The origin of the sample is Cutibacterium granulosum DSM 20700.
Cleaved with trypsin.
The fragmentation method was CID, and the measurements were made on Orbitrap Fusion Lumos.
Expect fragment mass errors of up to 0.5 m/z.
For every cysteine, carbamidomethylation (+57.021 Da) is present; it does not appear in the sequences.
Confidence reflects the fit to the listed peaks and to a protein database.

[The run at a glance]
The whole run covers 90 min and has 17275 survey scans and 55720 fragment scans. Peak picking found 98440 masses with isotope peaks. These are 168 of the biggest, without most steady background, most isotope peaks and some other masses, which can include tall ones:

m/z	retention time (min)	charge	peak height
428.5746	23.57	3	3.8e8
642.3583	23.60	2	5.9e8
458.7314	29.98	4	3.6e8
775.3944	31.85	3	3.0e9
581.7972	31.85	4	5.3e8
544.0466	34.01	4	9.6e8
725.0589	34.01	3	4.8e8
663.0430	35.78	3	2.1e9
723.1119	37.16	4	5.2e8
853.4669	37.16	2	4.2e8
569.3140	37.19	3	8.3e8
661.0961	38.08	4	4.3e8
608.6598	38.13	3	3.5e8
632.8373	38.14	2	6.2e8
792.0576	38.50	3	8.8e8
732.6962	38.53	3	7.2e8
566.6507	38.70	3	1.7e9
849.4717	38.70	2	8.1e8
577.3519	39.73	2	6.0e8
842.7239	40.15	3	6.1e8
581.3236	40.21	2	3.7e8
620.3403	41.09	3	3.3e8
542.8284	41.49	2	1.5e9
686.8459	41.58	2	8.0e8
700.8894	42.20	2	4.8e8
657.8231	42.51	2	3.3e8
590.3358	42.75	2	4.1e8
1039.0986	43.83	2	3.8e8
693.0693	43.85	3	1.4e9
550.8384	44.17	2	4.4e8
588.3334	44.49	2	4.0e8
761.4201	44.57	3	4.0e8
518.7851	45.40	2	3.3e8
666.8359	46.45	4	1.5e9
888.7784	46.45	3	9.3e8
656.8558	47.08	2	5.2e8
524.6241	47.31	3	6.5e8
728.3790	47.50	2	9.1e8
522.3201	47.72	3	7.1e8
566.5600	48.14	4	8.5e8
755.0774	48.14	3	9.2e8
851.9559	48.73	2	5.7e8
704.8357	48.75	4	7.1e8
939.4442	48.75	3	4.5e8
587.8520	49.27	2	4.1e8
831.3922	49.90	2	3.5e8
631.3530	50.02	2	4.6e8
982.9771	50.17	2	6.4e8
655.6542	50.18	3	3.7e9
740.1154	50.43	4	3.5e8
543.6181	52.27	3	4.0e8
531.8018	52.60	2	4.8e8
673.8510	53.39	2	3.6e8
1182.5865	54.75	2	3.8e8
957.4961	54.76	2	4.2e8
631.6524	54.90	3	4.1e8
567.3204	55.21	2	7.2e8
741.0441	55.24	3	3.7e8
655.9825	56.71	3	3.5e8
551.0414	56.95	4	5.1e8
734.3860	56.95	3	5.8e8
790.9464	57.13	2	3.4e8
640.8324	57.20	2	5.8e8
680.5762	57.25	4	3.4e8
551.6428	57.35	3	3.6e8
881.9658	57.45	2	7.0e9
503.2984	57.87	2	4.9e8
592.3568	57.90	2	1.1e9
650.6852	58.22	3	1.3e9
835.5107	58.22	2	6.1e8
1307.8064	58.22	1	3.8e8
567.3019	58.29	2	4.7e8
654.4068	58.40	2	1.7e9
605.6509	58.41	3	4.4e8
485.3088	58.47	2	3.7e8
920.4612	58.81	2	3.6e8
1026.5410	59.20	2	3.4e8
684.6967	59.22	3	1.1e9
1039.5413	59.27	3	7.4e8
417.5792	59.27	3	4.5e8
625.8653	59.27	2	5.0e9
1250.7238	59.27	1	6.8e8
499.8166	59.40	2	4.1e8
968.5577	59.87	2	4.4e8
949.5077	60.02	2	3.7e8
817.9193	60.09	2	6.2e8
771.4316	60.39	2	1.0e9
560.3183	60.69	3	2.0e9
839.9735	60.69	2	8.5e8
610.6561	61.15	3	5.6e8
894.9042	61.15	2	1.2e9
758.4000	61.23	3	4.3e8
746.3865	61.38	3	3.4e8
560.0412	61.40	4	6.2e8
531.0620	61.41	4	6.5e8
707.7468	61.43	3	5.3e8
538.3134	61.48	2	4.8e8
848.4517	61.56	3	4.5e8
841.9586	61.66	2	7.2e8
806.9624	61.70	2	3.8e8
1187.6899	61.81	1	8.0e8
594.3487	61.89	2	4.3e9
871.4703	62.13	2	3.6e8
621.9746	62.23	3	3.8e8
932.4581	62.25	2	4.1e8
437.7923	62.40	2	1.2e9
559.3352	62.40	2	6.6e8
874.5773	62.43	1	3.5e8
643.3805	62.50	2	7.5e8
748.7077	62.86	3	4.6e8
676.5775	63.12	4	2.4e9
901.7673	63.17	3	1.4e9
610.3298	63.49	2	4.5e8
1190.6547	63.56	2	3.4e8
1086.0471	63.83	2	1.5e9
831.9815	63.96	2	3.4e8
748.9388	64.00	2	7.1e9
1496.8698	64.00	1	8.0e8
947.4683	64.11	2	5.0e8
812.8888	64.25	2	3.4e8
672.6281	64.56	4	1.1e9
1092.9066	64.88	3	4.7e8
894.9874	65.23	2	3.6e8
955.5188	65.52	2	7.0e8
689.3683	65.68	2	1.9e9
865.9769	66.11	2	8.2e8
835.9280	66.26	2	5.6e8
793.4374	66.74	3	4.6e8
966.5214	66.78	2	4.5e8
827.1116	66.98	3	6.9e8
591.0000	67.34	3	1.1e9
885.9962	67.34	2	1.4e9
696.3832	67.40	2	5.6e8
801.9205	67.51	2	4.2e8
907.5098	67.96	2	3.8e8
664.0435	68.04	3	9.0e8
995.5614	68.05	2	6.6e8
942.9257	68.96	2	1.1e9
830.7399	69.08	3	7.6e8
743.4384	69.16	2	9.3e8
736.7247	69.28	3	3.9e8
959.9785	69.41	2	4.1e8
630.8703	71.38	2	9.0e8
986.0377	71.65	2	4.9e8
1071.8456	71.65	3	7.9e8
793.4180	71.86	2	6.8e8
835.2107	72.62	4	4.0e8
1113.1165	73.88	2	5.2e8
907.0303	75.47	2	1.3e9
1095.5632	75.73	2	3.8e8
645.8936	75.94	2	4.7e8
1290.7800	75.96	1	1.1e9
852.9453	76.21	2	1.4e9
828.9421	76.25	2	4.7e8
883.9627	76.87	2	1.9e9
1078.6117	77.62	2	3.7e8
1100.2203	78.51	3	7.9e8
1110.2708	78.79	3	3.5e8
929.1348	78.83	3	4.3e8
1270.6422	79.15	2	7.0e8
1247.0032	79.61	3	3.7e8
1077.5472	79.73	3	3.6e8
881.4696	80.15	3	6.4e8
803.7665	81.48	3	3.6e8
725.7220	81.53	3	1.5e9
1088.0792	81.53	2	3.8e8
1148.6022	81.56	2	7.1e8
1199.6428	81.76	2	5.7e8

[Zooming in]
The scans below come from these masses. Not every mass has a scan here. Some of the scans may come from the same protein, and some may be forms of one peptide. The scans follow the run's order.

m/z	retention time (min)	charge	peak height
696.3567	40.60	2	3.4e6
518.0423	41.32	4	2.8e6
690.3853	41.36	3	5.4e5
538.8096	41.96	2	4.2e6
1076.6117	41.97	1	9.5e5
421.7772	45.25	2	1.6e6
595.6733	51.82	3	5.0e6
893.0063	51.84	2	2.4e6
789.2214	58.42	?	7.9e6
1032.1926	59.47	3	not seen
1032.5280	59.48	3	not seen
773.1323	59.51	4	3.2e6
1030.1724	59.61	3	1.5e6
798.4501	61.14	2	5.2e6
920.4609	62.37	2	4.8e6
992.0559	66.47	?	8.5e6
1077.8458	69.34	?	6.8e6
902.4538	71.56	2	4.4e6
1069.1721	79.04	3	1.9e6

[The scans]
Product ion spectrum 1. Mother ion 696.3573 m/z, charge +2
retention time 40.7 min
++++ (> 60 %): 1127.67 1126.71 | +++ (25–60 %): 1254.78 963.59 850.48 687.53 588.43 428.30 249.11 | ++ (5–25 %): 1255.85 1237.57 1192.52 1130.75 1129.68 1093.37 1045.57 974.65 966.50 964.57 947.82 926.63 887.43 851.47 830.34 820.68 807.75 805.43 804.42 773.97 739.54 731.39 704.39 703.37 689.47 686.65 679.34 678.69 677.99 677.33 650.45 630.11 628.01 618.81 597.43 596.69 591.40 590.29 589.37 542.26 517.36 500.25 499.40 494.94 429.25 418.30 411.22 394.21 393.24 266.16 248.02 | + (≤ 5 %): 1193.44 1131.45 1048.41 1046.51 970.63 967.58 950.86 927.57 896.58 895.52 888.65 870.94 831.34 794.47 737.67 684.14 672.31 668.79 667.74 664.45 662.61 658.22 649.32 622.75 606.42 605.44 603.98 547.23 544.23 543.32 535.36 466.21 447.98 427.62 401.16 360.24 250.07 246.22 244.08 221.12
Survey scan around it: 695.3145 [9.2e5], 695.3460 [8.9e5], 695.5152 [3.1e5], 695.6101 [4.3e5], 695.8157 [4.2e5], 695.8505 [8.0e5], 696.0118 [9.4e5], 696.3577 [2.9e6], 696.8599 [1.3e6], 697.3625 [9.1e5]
Assignments: 246.22 is y2+; 249.11 is b2-NH3+; 266.16 is b2+; 411.22 is b3-H2O+; 418.30 is y4+; 429.25 is b3+; 499.40 is y5-H2O+; 517.36 is y5+; 542.26 is b4+; 543.32 is b4+ iso1; 588.43 is y6+; 589.37 is y6+ iso1; 628.01 is y11++; 672.31 is b5-NH3+; 687.53 is p-H2O++; 689.47 is b5+; 703.37 is y7+; 804.42 is b6+; 805.43 is b6+ iso1; 850.48 is y8+; 851.47 is y8+ iso1; 963.59 is y9+; 964.57 is y9+ iso1; 974.65 is b8+; 1045.57 is b9+; 1126.71 is y10+; 1127.67 is y10+ iso1; 1254.78 is y11+; 1255.85 is y11+ iso1
Proposed peptide: HQYLFDAVATAR
Probability: 99%
Close rivals: nothing close
Protein: Putative exodeoxyribonuclease V, gamma subunit (H641_02202, U1GMA3)

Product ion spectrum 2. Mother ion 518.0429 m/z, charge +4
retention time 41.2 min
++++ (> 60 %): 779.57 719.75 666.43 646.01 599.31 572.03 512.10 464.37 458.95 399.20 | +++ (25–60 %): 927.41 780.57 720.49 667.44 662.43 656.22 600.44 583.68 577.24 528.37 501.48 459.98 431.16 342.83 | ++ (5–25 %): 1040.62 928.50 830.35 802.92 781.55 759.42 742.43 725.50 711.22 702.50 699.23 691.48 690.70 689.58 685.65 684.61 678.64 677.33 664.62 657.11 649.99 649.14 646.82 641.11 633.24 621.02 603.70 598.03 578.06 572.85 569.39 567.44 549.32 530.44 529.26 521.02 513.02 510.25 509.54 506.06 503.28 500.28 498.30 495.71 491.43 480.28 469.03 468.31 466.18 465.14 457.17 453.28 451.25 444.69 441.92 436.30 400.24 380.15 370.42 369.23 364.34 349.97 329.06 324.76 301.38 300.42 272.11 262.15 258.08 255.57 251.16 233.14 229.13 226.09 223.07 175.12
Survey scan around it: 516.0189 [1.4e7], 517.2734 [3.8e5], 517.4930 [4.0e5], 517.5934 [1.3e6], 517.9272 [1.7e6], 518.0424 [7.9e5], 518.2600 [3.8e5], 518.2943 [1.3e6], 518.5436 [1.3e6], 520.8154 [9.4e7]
Assignments: 175.12 is y1+; 262.15 is y2+; 399.20 is y3+; 400.24 is y3+ iso1; 431.16 is y11+++; 458.95 is b8++; 464.37 is y8++; 510.25 is y4-H2O+; 521.02 is y9++; 528.37 is y4+; 529.26 is y4+ iso1; 549.32 is b5-H2O+; 567.44 is b5+; 572.03 is b10++; 577.24 is y10++; 599.31 is y5+; 600.44 is y5+ iso1; 646.01 is y11++; 656.22 is b12++; 666.43 is b6+; 667.44 is b6+ iso1; 702.50 is y12++; 742.43 is y6-NH3+; 759.42 is y6+; 779.57 is b7+; 780.57 is b7+ iso1; 830.35 is y7+; 927.41 is y8+; 928.50 is y8+ iso1
Proposed peptide: RIPVTVLHLLPACAEHSR
Probability: 99%
Close rivals: nothing close
Protein: Putative exodeoxyribonuclease V, gamma subunit (H641_02202, U1GMA3)

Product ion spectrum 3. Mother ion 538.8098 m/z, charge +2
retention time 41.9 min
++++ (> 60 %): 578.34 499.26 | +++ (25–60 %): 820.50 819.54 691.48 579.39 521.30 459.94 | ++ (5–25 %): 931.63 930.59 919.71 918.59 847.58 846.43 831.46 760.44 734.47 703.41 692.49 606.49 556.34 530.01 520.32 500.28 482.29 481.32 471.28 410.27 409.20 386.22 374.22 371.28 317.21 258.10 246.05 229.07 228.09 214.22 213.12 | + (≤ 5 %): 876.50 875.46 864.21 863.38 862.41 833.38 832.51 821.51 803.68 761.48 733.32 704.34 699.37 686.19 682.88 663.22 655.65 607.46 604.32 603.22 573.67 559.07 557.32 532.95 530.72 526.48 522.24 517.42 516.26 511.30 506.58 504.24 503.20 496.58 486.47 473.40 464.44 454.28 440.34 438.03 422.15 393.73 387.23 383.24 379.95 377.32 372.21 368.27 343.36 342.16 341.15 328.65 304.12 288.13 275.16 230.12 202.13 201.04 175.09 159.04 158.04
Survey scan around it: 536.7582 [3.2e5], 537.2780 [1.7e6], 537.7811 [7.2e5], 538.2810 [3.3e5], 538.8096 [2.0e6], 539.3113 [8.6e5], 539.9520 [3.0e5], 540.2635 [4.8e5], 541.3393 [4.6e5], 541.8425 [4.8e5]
Assignments: 159.04 is b2+; 258.10 is b3+; 317.21 is y3+; 368.27 is b4-H2O+; 374.22 is y4+; 386.22 is b4+; 387.23 is b4+ iso1; 410.27 is y8++; 459.94 is y9++; 481.32 is b5-H2O+; 482.29 is b5-NH3+; 499.26 is b5+; 500.28 is b5+ iso1; 521.30 is y5+; 522.24 is y5+ iso1; 530.01 is p-H2O++; 556.34 is b6+; 557.32 is b6+ iso1; 578.34 is y6+; 579.39 is y6+ iso1; 691.48 is y7+; 692.49 is y7+ iso1; 703.41 is b7+; 704.34 is b7+ iso1; 760.44 is b8+; 819.54 is y8+; 820.50 is y8+ iso1; 831.46 is b9+; 832.51 is b9+ iso1; 918.59 is y9+; 930.59 is b10+; 931.63 is b10+ iso1
Proposed peptide: SAVQLGFGAVK
Probability: 99%
Close rivals: nothing close
Protein: Large ribosomal subunit protein uL3 (rplC, A0A9X5R3R7)

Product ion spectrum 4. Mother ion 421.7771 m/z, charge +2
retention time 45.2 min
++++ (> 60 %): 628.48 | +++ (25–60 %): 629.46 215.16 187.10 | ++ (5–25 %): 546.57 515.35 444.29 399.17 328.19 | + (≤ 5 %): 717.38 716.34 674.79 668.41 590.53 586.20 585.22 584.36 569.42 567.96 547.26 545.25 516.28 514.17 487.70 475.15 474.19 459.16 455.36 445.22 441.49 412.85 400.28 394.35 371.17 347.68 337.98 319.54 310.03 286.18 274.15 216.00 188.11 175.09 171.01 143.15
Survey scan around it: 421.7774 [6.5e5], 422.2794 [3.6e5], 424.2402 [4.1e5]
Assignments: 175.09 is y1+; 187.10 is a2+; 215.16 is b2+; 328.19 is b3+; 399.17 is b4+; 400.28 is b4+ iso1; 412.85 is p-H2O++; 444.29 is y4+; 445.22 is y4+ iso1; 515.35 is y5+; 516.28 is y5+ iso1; 628.48 is y6+; 629.46 is y6+ iso1
Proposed peptide: TILAGLVR
Probability: 99%
Close rivals: nothing close
Protein: Putative exodeoxyribonuclease V, gamma subunit (H641_02202, U1GMA3)

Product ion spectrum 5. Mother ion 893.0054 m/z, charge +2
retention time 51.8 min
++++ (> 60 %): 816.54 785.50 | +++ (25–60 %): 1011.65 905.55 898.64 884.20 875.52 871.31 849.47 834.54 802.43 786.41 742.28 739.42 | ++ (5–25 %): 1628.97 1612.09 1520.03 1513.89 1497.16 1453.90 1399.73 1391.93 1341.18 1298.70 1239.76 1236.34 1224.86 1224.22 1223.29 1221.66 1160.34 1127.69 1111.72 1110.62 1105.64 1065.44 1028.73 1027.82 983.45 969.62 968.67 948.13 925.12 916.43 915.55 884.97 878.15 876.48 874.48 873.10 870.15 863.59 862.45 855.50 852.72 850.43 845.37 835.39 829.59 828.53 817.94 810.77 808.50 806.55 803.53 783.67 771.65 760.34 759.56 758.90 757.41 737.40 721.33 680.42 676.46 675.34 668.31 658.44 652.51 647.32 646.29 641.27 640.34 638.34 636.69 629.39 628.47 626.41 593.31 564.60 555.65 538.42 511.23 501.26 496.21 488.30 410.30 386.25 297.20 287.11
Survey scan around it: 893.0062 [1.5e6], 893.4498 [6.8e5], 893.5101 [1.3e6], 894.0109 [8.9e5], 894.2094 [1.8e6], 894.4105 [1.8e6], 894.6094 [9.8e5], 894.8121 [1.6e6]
Assignments: 287.11 is a4+; 297.20 is b4-H2O+; 386.25 is y3+; 410.30 is b5-H2O+; 501.26 is a6+; 511.23 is b6-H2O+; 564.60 is y9++; 640.34 is b7-H2O+; 658.44 is b7+; 739.42 is b8-H2O+; 757.41 is b8+; 771.65 is y13++; 785.50 is y6-NH3+; 786.41 is y6-NH3+ iso1; 802.43 is y6+; 803.53 is y6+ iso1; 884.20 is p-H2O++; 915.55 is y7+; 916.43 is y7+ iso1; 983.45 is b10+; 1028.73 is y8+; 1110.62 is y9-NH3+; 1111.72 is y9-NH3+ iso1; 1127.69 is y9+; 1399.73 is b13+; 1453.90 is y12-NH3+
Proposed peptide: TAAALTEVILPYRPNR
Probability: 99%
Close rivals: nothing close
Protein: Putative exodeoxyribonuclease V, gamma subunit (H641_02202, U1GMA3)

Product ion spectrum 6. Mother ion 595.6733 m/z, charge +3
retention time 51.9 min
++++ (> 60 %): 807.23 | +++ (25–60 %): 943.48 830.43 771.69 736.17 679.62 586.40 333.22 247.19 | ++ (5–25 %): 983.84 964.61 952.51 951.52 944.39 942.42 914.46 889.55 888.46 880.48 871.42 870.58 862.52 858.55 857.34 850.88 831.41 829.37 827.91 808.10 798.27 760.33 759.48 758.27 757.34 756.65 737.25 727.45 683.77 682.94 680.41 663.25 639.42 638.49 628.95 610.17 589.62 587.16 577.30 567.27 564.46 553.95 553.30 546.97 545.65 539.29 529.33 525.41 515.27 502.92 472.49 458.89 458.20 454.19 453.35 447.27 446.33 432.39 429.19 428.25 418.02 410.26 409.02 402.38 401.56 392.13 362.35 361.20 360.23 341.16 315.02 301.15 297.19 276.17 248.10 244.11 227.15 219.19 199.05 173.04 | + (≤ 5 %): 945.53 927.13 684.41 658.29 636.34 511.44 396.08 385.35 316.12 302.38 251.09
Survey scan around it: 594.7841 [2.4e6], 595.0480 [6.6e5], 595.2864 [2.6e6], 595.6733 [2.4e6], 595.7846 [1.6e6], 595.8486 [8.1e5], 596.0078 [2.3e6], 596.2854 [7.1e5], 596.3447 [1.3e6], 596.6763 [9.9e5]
The same neutral mass as scan 5, at another charge and at about the same time. Recurring here: scan 5's b7+, b8+, y9++ and y13++.
Assignments: 173.04 is b2+; 244.11 is b3+; 297.19 is b4-H2O+; 315.02 is b4+; 410.26 is b5-H2O+; 428.25 is b5+; 429.19 is b5+ iso1; 529.33 is b6+; 564.46 is y9++; 628.95 is y10++; 658.29 is b7+; 679.62 is y11++; 736.17 is y12++; 757.34 is b8+; 771.69 is y13++; 807.23 is y14++; 870.58 is b9+; 871.42 is b9+ iso1
Proposed peptide: TAAALTEVILPYRPNR
Probability: 99%
Close rivals: nothing close
Protein: Putative exodeoxyribonuclease V, gamma subunit (H641_02202, U1GMA3)

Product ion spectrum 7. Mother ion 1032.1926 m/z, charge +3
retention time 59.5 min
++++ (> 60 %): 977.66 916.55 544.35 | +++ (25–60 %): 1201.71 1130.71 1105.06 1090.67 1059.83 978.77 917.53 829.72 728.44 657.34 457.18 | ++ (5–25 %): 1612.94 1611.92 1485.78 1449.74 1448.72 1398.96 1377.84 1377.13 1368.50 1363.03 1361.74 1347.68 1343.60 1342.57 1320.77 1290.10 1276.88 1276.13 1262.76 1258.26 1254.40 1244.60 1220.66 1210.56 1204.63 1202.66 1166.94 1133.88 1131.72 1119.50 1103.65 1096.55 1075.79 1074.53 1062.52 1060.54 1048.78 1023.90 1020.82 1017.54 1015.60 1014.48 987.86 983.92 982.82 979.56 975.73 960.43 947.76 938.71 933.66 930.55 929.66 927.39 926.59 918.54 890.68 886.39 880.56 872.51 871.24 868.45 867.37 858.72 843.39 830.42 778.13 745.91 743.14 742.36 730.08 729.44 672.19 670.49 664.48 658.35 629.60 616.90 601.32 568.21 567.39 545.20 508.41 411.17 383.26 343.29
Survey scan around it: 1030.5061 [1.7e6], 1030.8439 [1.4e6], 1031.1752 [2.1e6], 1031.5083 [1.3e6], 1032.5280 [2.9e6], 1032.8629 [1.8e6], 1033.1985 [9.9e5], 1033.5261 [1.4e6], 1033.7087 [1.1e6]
Assignments: 343.29 is y3+; 457.18 is y4+; 508.41 is b5+; 544.35 is y5+; 545.20 is y5+ iso1; 657.34 is y6+; 658.35 is y6+ iso1; 664.48 is b6+; 728.44 is y7+; 729.44 is y7+ iso1; 858.72 is b16-H2O++; 867.37 is b16++; 916.55 is y9+; 917.53 is y9+ iso1; 938.71 is b17-H2O++; 947.76 is b17++; 977.66 is b9+; 978.77 is b9+ iso1; 1015.60 is y10+; 1059.83 is y20++; 1130.71 is y11+; 1131.72 is y11+ iso1; 1133.88 is b21++; 1201.71 is y12+; 1202.66 is y12+ iso1; 1276.13 is b24++; 1361.74 is y13+; 1448.72 is y14+; 1449.74 is y14+ iso1; 1611.92 is y15+; 1612.94 is y15+ iso1
Proposed peptide: SPLLPRPTDPPAQIYSCADVSTALSNPAR
Probability: 99%
Close rivals: nothing close
Protein: Putative exodeoxyribonuclease V, gamma subunit (H641_02202, U1GMA3)

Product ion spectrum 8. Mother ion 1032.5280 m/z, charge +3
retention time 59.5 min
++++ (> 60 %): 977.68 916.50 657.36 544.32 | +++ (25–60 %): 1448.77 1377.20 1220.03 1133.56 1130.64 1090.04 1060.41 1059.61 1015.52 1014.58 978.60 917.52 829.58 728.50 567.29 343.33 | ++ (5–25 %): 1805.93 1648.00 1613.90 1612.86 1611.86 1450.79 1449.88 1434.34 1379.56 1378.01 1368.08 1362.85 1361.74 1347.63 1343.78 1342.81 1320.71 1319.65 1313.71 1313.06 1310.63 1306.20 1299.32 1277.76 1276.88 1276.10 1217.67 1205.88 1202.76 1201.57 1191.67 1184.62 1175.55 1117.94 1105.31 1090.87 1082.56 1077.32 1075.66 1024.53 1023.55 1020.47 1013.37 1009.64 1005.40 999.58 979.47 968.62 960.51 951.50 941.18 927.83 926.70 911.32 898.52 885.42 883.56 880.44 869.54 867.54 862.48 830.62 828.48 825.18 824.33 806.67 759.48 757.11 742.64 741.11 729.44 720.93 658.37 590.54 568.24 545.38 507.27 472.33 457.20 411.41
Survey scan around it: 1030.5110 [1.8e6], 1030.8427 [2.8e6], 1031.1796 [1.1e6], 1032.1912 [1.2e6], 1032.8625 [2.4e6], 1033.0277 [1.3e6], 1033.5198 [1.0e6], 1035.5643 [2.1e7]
Assignments: 343.33 is y3+; 411.41 is b4+; 457.20 is y4+; 544.32 is y5+; 545.38 is y5+ iso1; 657.36 is y6+; 658.37 is y6+ iso1; 728.50 is y7+; 729.44 is y7+ iso1; 742.64 is b14++; 806.67 is y15++; 824.33 is b15++; 829.58 is y8+; 862.48 is b8+; 867.54 is b16++; 898.52 is y9-H2O+; 916.50 is y9+; 917.52 is y9+ iso1; 960.51 is b9-NH3+; 977.68 is b9+; 978.60 is b9+ iso1; 1059.61 is y20++; 1090.04 is b20++; 1130.64 is y11+; 1133.56 is b21++; 1201.57 is y12+; 1202.76 is y12+ iso1; 1220.03 is b23++; 1276.10 is b24++; 1319.65 is b25++; 1342.81 is y25++ or a13+; 1343.78 is y13-H2O+; 1361.74 is y13+; 1362.85 is y13+ iso1; 1448.77 is y14+; 1449.88 is y14+ iso1; 1611.86 is y15+; 1612.86 is y15+ iso1
Proposed peptide: SPLLPRPTDPPAQIYSCADVSTALSNPAR selected as M+1
Probability: 90%
Close rivals: nothing close
Protein: Putative exodeoxyribonuclease V, gamma subunit (H641_02202, U1GMA3)

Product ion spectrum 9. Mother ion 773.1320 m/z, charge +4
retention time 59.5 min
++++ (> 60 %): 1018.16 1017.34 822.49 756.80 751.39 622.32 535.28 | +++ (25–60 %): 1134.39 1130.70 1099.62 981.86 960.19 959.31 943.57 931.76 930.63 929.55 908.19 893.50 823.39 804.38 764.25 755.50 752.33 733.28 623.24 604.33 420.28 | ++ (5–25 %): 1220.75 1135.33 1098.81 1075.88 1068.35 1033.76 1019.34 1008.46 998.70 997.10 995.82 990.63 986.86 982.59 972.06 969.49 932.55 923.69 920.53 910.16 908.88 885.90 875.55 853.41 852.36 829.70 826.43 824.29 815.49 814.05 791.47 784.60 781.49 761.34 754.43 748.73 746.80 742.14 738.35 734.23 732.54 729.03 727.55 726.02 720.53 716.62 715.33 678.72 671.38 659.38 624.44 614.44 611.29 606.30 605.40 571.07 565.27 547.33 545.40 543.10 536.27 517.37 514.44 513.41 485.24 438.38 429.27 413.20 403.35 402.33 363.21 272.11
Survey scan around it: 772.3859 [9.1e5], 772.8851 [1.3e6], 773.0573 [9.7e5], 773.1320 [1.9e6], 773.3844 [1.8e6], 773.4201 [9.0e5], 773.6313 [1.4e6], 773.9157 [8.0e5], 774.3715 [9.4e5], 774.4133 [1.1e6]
Assignments: 363.21 is y3+; 420.28 is y4+; 535.28 is y5+; 536.27 is y5+ iso1; 604.33 is y6-H2O+; 622.32 is y6+; 623.24 is y6+ iso1; 751.39 is y7+; 752.33 is y7+ iso1; 756.80 is b22+++; 822.49 is y8+; 893.50 is y9+; 908.19 is b18++; 981.86 is b19++; 1017.34 is b20++; 1098.81 is b21++; 1134.39 is b22++
Proposed peptide: DVAITTSTHAPQAHLLSAFAYAAESDGTSR selected as M+1
Probability: 95%
Close rivals: nothing close
Protein: Putative exodeoxyribonuclease V, gamma subunit (H641_02202, U1GMA3)

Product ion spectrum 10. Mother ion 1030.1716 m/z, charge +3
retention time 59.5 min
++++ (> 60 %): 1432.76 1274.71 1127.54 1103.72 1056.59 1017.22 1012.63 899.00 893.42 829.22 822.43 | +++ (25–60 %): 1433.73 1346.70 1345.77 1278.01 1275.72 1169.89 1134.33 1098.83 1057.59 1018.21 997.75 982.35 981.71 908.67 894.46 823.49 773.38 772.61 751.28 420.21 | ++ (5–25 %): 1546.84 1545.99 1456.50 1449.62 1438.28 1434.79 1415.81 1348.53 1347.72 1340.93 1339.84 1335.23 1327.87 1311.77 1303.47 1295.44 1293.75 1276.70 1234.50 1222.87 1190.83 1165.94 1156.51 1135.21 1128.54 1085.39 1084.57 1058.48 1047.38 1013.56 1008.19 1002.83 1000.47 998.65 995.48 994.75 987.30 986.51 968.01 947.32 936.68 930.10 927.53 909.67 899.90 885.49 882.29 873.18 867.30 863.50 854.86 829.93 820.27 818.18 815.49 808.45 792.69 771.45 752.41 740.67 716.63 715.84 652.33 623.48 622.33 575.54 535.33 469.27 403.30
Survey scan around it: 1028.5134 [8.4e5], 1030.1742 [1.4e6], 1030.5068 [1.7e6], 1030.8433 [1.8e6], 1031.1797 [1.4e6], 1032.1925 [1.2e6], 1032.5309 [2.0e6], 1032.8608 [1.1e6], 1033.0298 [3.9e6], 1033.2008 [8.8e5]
Assignments: 403.30 is y4-NH3+; 420.21 is y4+; 535.33 is y5+; 622.33 is y6+; 623.48 is y6+ iso1; 751.28 is y7+; 752.41 is y7+ iso1; 771.45 is b8-H2O+; 772.61 is b15++; 822.43 is y8+; 823.49 is y8+ iso1; 829.22 is b16++; 829.93 is y16++; 893.42 is y9+; 894.46 is y9+ iso1; 981.71 is b19++; 1017.22 is b20++; 1056.59 is y10+; 1057.59 is y10+ iso1; 1098.83 is b21++; 1127.54 is y11+; 1128.54 is y11+ iso1; 1134.33 is b22++; 1169.89 is b23++; 1222.87 is b12+; 1234.50 is b24++; 1274.71 is y12+; 1275.72 is y12+ iso1; 1278.01 is b25++; 1293.75 is b13+; 1295.44 is y25++; 1335.23 is b26++; 1345.77 is y13+ or y26++; 1432.76 is y14+; 1433.73 is y14+ iso1
Proposed peptide: DVAITTSTHAPQAHLLSAFAYAAESDGTSR
Probability: 99%
Close rivals: nothing close
Protein: Putative exodeoxyribonuclease V, gamma subunit (H641_02202, U1GMA3)

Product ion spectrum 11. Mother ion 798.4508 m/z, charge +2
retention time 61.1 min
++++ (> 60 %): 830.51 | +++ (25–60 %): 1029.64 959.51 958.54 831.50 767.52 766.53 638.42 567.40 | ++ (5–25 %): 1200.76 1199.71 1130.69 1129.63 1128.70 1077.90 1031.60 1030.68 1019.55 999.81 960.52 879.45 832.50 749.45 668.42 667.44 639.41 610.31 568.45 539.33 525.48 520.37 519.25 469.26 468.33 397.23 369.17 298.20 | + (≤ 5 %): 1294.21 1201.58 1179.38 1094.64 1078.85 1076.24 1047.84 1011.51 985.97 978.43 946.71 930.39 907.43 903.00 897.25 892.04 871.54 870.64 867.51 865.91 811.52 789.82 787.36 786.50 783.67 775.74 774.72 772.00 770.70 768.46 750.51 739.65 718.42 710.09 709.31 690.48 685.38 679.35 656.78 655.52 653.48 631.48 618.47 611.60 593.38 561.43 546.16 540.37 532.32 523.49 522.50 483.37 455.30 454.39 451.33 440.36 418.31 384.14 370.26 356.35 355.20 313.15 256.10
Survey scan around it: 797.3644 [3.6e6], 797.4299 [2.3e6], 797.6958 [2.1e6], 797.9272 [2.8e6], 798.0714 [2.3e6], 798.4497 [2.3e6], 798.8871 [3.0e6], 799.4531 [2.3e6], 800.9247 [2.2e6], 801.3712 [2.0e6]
Assignments: 298.20 is b3+; 397.23 is b4+; 418.31 is y3+; 440.36 is a5+; 468.33 is b5+; 519.25 is y4+; 567.40 is b6+; 568.45 is b6+ iso1; 618.47 is y5+; 638.42 is b7+; 639.41 is b7+ iso1; 766.53 is b8+; 767.52 is b8+ iso1; 830.51 is y7+; 831.50 is y7+ iso1; 958.54 is y8+; 959.51 is y8+ iso1; 1011.51 is y9-H2O+; 1029.64 is y9+; 1030.68 is y9+ iso1; 1128.70 is y10+; 1129.63 is y10+ iso1; 1199.71 is y11+; 1200.76 is y11+ iso1
Proposed peptide: LLAVAVAQPDVTGWR
Probability: 99%
Close rivals: nothing close
Protein: Putative exodeoxyribonuclease V, gamma subunit (H641_02202, U1GMA3)

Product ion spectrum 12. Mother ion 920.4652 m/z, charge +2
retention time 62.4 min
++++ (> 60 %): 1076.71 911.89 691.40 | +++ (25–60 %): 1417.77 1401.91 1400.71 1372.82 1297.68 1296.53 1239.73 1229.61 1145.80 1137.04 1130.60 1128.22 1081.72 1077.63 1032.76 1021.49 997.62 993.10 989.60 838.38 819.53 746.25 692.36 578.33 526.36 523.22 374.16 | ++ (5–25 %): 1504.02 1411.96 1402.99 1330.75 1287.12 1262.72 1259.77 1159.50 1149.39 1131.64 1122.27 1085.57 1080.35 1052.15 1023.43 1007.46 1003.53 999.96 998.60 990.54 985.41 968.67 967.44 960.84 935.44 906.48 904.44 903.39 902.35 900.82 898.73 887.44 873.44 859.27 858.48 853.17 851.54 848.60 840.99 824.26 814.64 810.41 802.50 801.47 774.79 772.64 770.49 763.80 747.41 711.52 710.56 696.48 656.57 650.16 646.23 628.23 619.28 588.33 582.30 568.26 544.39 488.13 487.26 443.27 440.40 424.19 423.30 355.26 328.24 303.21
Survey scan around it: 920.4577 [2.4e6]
Relative to scan 3, the neutral mass is about 763.31 Da heavier. Recurring here: that scan's y4+, y6+, y7+ and y8+. Shifted by that mass: scan 3's b3+ to 1021.49 (b10+ here), b5+ to 1262.72 (b12+ here).
Assignments: 328.24 is b3+; 374.16 is y4+; 544.39 is b5+; 578.33 is y6+; 691.40 is y7+; 692.36 is y7+ iso1; 746.25 is b7-H2O+; 747.41 is b7-H2O+ iso1; 801.47 is y8-H2O+; 819.53 is y8+; 911.89 is p-H2O++; 989.60 is y10+; 990.54 is y10+ iso1; 1003.53 is b10-H2O+; 1021.49 is b10+; 1076.71 is y11+; 1077.63 is y11+ iso1; 1239.73 is y12+; 1262.72 is b12+; 1296.53 is y13+; 1297.68 is y13+ iso1
Proposed peptide: TPETDGYSAVQLGFGAVK
Probability: 99%
Close rivals: nothing close
Protein: Large ribosomal subunit protein uL3 (rplC, A0A9X5R3R7)

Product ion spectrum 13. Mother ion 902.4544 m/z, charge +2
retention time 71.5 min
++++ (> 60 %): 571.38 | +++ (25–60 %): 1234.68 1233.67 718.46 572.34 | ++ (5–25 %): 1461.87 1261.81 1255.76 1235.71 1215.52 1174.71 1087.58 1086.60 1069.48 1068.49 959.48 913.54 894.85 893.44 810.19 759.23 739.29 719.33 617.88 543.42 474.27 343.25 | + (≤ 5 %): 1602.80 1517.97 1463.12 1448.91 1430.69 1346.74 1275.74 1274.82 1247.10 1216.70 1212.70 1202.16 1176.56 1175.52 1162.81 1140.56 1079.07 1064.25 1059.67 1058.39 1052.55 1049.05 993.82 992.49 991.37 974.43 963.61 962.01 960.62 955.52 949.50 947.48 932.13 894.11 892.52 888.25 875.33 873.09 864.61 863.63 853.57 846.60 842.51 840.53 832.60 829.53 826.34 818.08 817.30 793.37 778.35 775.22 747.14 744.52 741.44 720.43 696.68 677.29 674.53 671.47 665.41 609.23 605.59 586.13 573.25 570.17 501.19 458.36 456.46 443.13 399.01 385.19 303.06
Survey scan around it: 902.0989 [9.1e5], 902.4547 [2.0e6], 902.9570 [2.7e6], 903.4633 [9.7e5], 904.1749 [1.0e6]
Assignments: 343.25 is y3+; 474.27 is y4+; 543.42 is b4+; 571.38 is y5+; 572.34 is y5+ iso1; 718.46 is y6+; 719.33 is y6+ iso1; 893.44 is p-H2O++; 955.52 is b8-H2O+; 1068.49 is b9-H2O+; 1069.48 is b9-H2O+ iso1; 1086.60 is b9+; 1174.71 is y10+; 1175.52 is y10+ iso1; 1233.67 is b10+; 1234.68 is b10+ iso1; 1261.81 is y11+; 1461.87 is b12+
Proposed peptide: VAWWSSQQLFPMPAR
Probability: 99%
Close rivals: nothing close
Protein: Putative exodeoxyribonuclease V, gamma subunit (H641_02202, U1GMA3)

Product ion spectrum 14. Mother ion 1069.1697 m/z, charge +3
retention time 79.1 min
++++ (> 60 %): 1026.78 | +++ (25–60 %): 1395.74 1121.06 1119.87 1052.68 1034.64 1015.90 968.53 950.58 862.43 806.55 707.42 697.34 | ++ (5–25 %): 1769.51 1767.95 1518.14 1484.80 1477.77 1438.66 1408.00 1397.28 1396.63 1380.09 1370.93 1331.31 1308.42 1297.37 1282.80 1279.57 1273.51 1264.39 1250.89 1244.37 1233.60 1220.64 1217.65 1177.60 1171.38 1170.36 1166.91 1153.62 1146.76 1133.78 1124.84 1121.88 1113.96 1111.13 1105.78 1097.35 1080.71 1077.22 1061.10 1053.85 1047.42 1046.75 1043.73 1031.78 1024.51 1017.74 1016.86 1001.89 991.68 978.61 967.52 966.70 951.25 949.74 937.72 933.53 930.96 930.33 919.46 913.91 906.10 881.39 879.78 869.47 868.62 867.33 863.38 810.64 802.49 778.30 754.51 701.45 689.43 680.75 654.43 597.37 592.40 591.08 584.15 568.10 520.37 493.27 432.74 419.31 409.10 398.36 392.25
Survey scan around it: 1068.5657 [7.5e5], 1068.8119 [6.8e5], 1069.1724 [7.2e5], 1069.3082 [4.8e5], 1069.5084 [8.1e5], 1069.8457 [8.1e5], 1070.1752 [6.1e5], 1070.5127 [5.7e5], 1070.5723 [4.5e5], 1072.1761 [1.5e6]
Assignments: 392.25 is y4+; 493.27 is y5+; 592.40 is y6+; 689.43 is y7-H2O+; 707.42 is y7+; 806.55 is y8+; 862.43 is y17++; 906.10 is y18++; 919.46 is y9+; 968.53 is b9+; 1026.78 is y20++; 1034.64 is y10+; 1105.78 is y11+; 1119.87 is y22++; 1153.62 is b11+; 1220.64 is y12+; 1308.42 is y25++; 1395.74 is b13+; 1396.63 is b13+ iso1; 1408.00 is b27++ or y27-NH3++; 1438.66 is y14+; 1767.95 is b17+
Proposed peptide: TSDASEYTLGQEISADVFADADIVDVTGTSK
Probability: 99%
Close rivals: nothing close
Protein: Large ribosomal subunit protein uL3 (rplC, A0A9X5R3R7)

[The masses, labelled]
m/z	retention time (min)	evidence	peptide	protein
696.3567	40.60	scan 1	HQYLFDAVATAR	Putative exodeoxyribonuclease V, gamma subunit (U1GMA3)
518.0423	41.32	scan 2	RIPVTVLHLLPACAEHSR	Putative exodeoxyribonuclease V, gamma subunit (U1GMA3)
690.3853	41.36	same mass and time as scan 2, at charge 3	RIPVTVLHLLPACAEHSR	Putative exodeoxyribonuclease V, gamma subunit (U1GMA3)
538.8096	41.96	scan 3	SAVQLGFGAVK	rplC
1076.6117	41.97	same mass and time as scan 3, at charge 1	SAVQLGFGAVK	rplC
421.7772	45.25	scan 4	TILAGLVR	Putative exodeoxyribonuclease V, gamma subunit (U1GMA3)
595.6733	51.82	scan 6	TAAALTEVILPYRPNR	Putative exodeoxyribonuclease V, gamma subunit (U1GMA3)
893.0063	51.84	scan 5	TAAALTEVILPYRPNR	Putative exodeoxyribonuclease V, gamma subunit (U1GMA3)
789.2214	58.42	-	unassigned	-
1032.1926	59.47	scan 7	SPLLPRPTDPPAQIYSCADVSTALSNPAR	Putative exodeoxyribonuclease V, gamma subunit (U1GMA3)
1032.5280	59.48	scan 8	SPLLPRPTDPPAQIYSCADVSTALSNPAR selected as M+1	Putative exodeoxyribonuclease V, gamma subunit (U1GMA3)
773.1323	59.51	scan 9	DVAITTSTHAPQAHLLSAFAYAAESDGTSR selected as M+1	Putative exodeoxyribonuclease V, gamma subunit (U1GMA3)
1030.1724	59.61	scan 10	DVAITTSTHAPQAHLLSAFAYAAESDGTSR	Putative exodeoxyribonuclease V, gamma subunit (U1GMA3)
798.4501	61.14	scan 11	LLAVAVAQPDVTGWR	Putative exodeoxyribonuclease V, gamma subunit (U1GMA3)
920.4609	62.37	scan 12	TPETDGYSAVQLGFGAVK	rplC
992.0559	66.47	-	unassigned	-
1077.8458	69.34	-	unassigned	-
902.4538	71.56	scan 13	VAWWSSQQLFPMPAR	Putative exodeoxyribonuclease V, gamma subunit (U1GMA3)
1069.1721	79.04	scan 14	TSDASEYTLGQEISADVFADADIVDVTGTSK	rplC

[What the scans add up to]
- Scans 1, 2, 4, 5, 6, 7, 8, 9, 10, 11 and 13: 8 peptides of Putative exodeoxyribonuclease V, gamma subunit (H641_02202, U1GMA3). These scans cover residues 230-247, 324-353, 629-640, 732-760, 918-932 and 955-993 of its 1055 residues.
- Scans 3, 12 and 14: 3 peptides of Large ribosomal subunit protein uL3 (rplC, A0A9X5R3R7). These scans cover residues 45-62 and 90-120 of its 223 residues.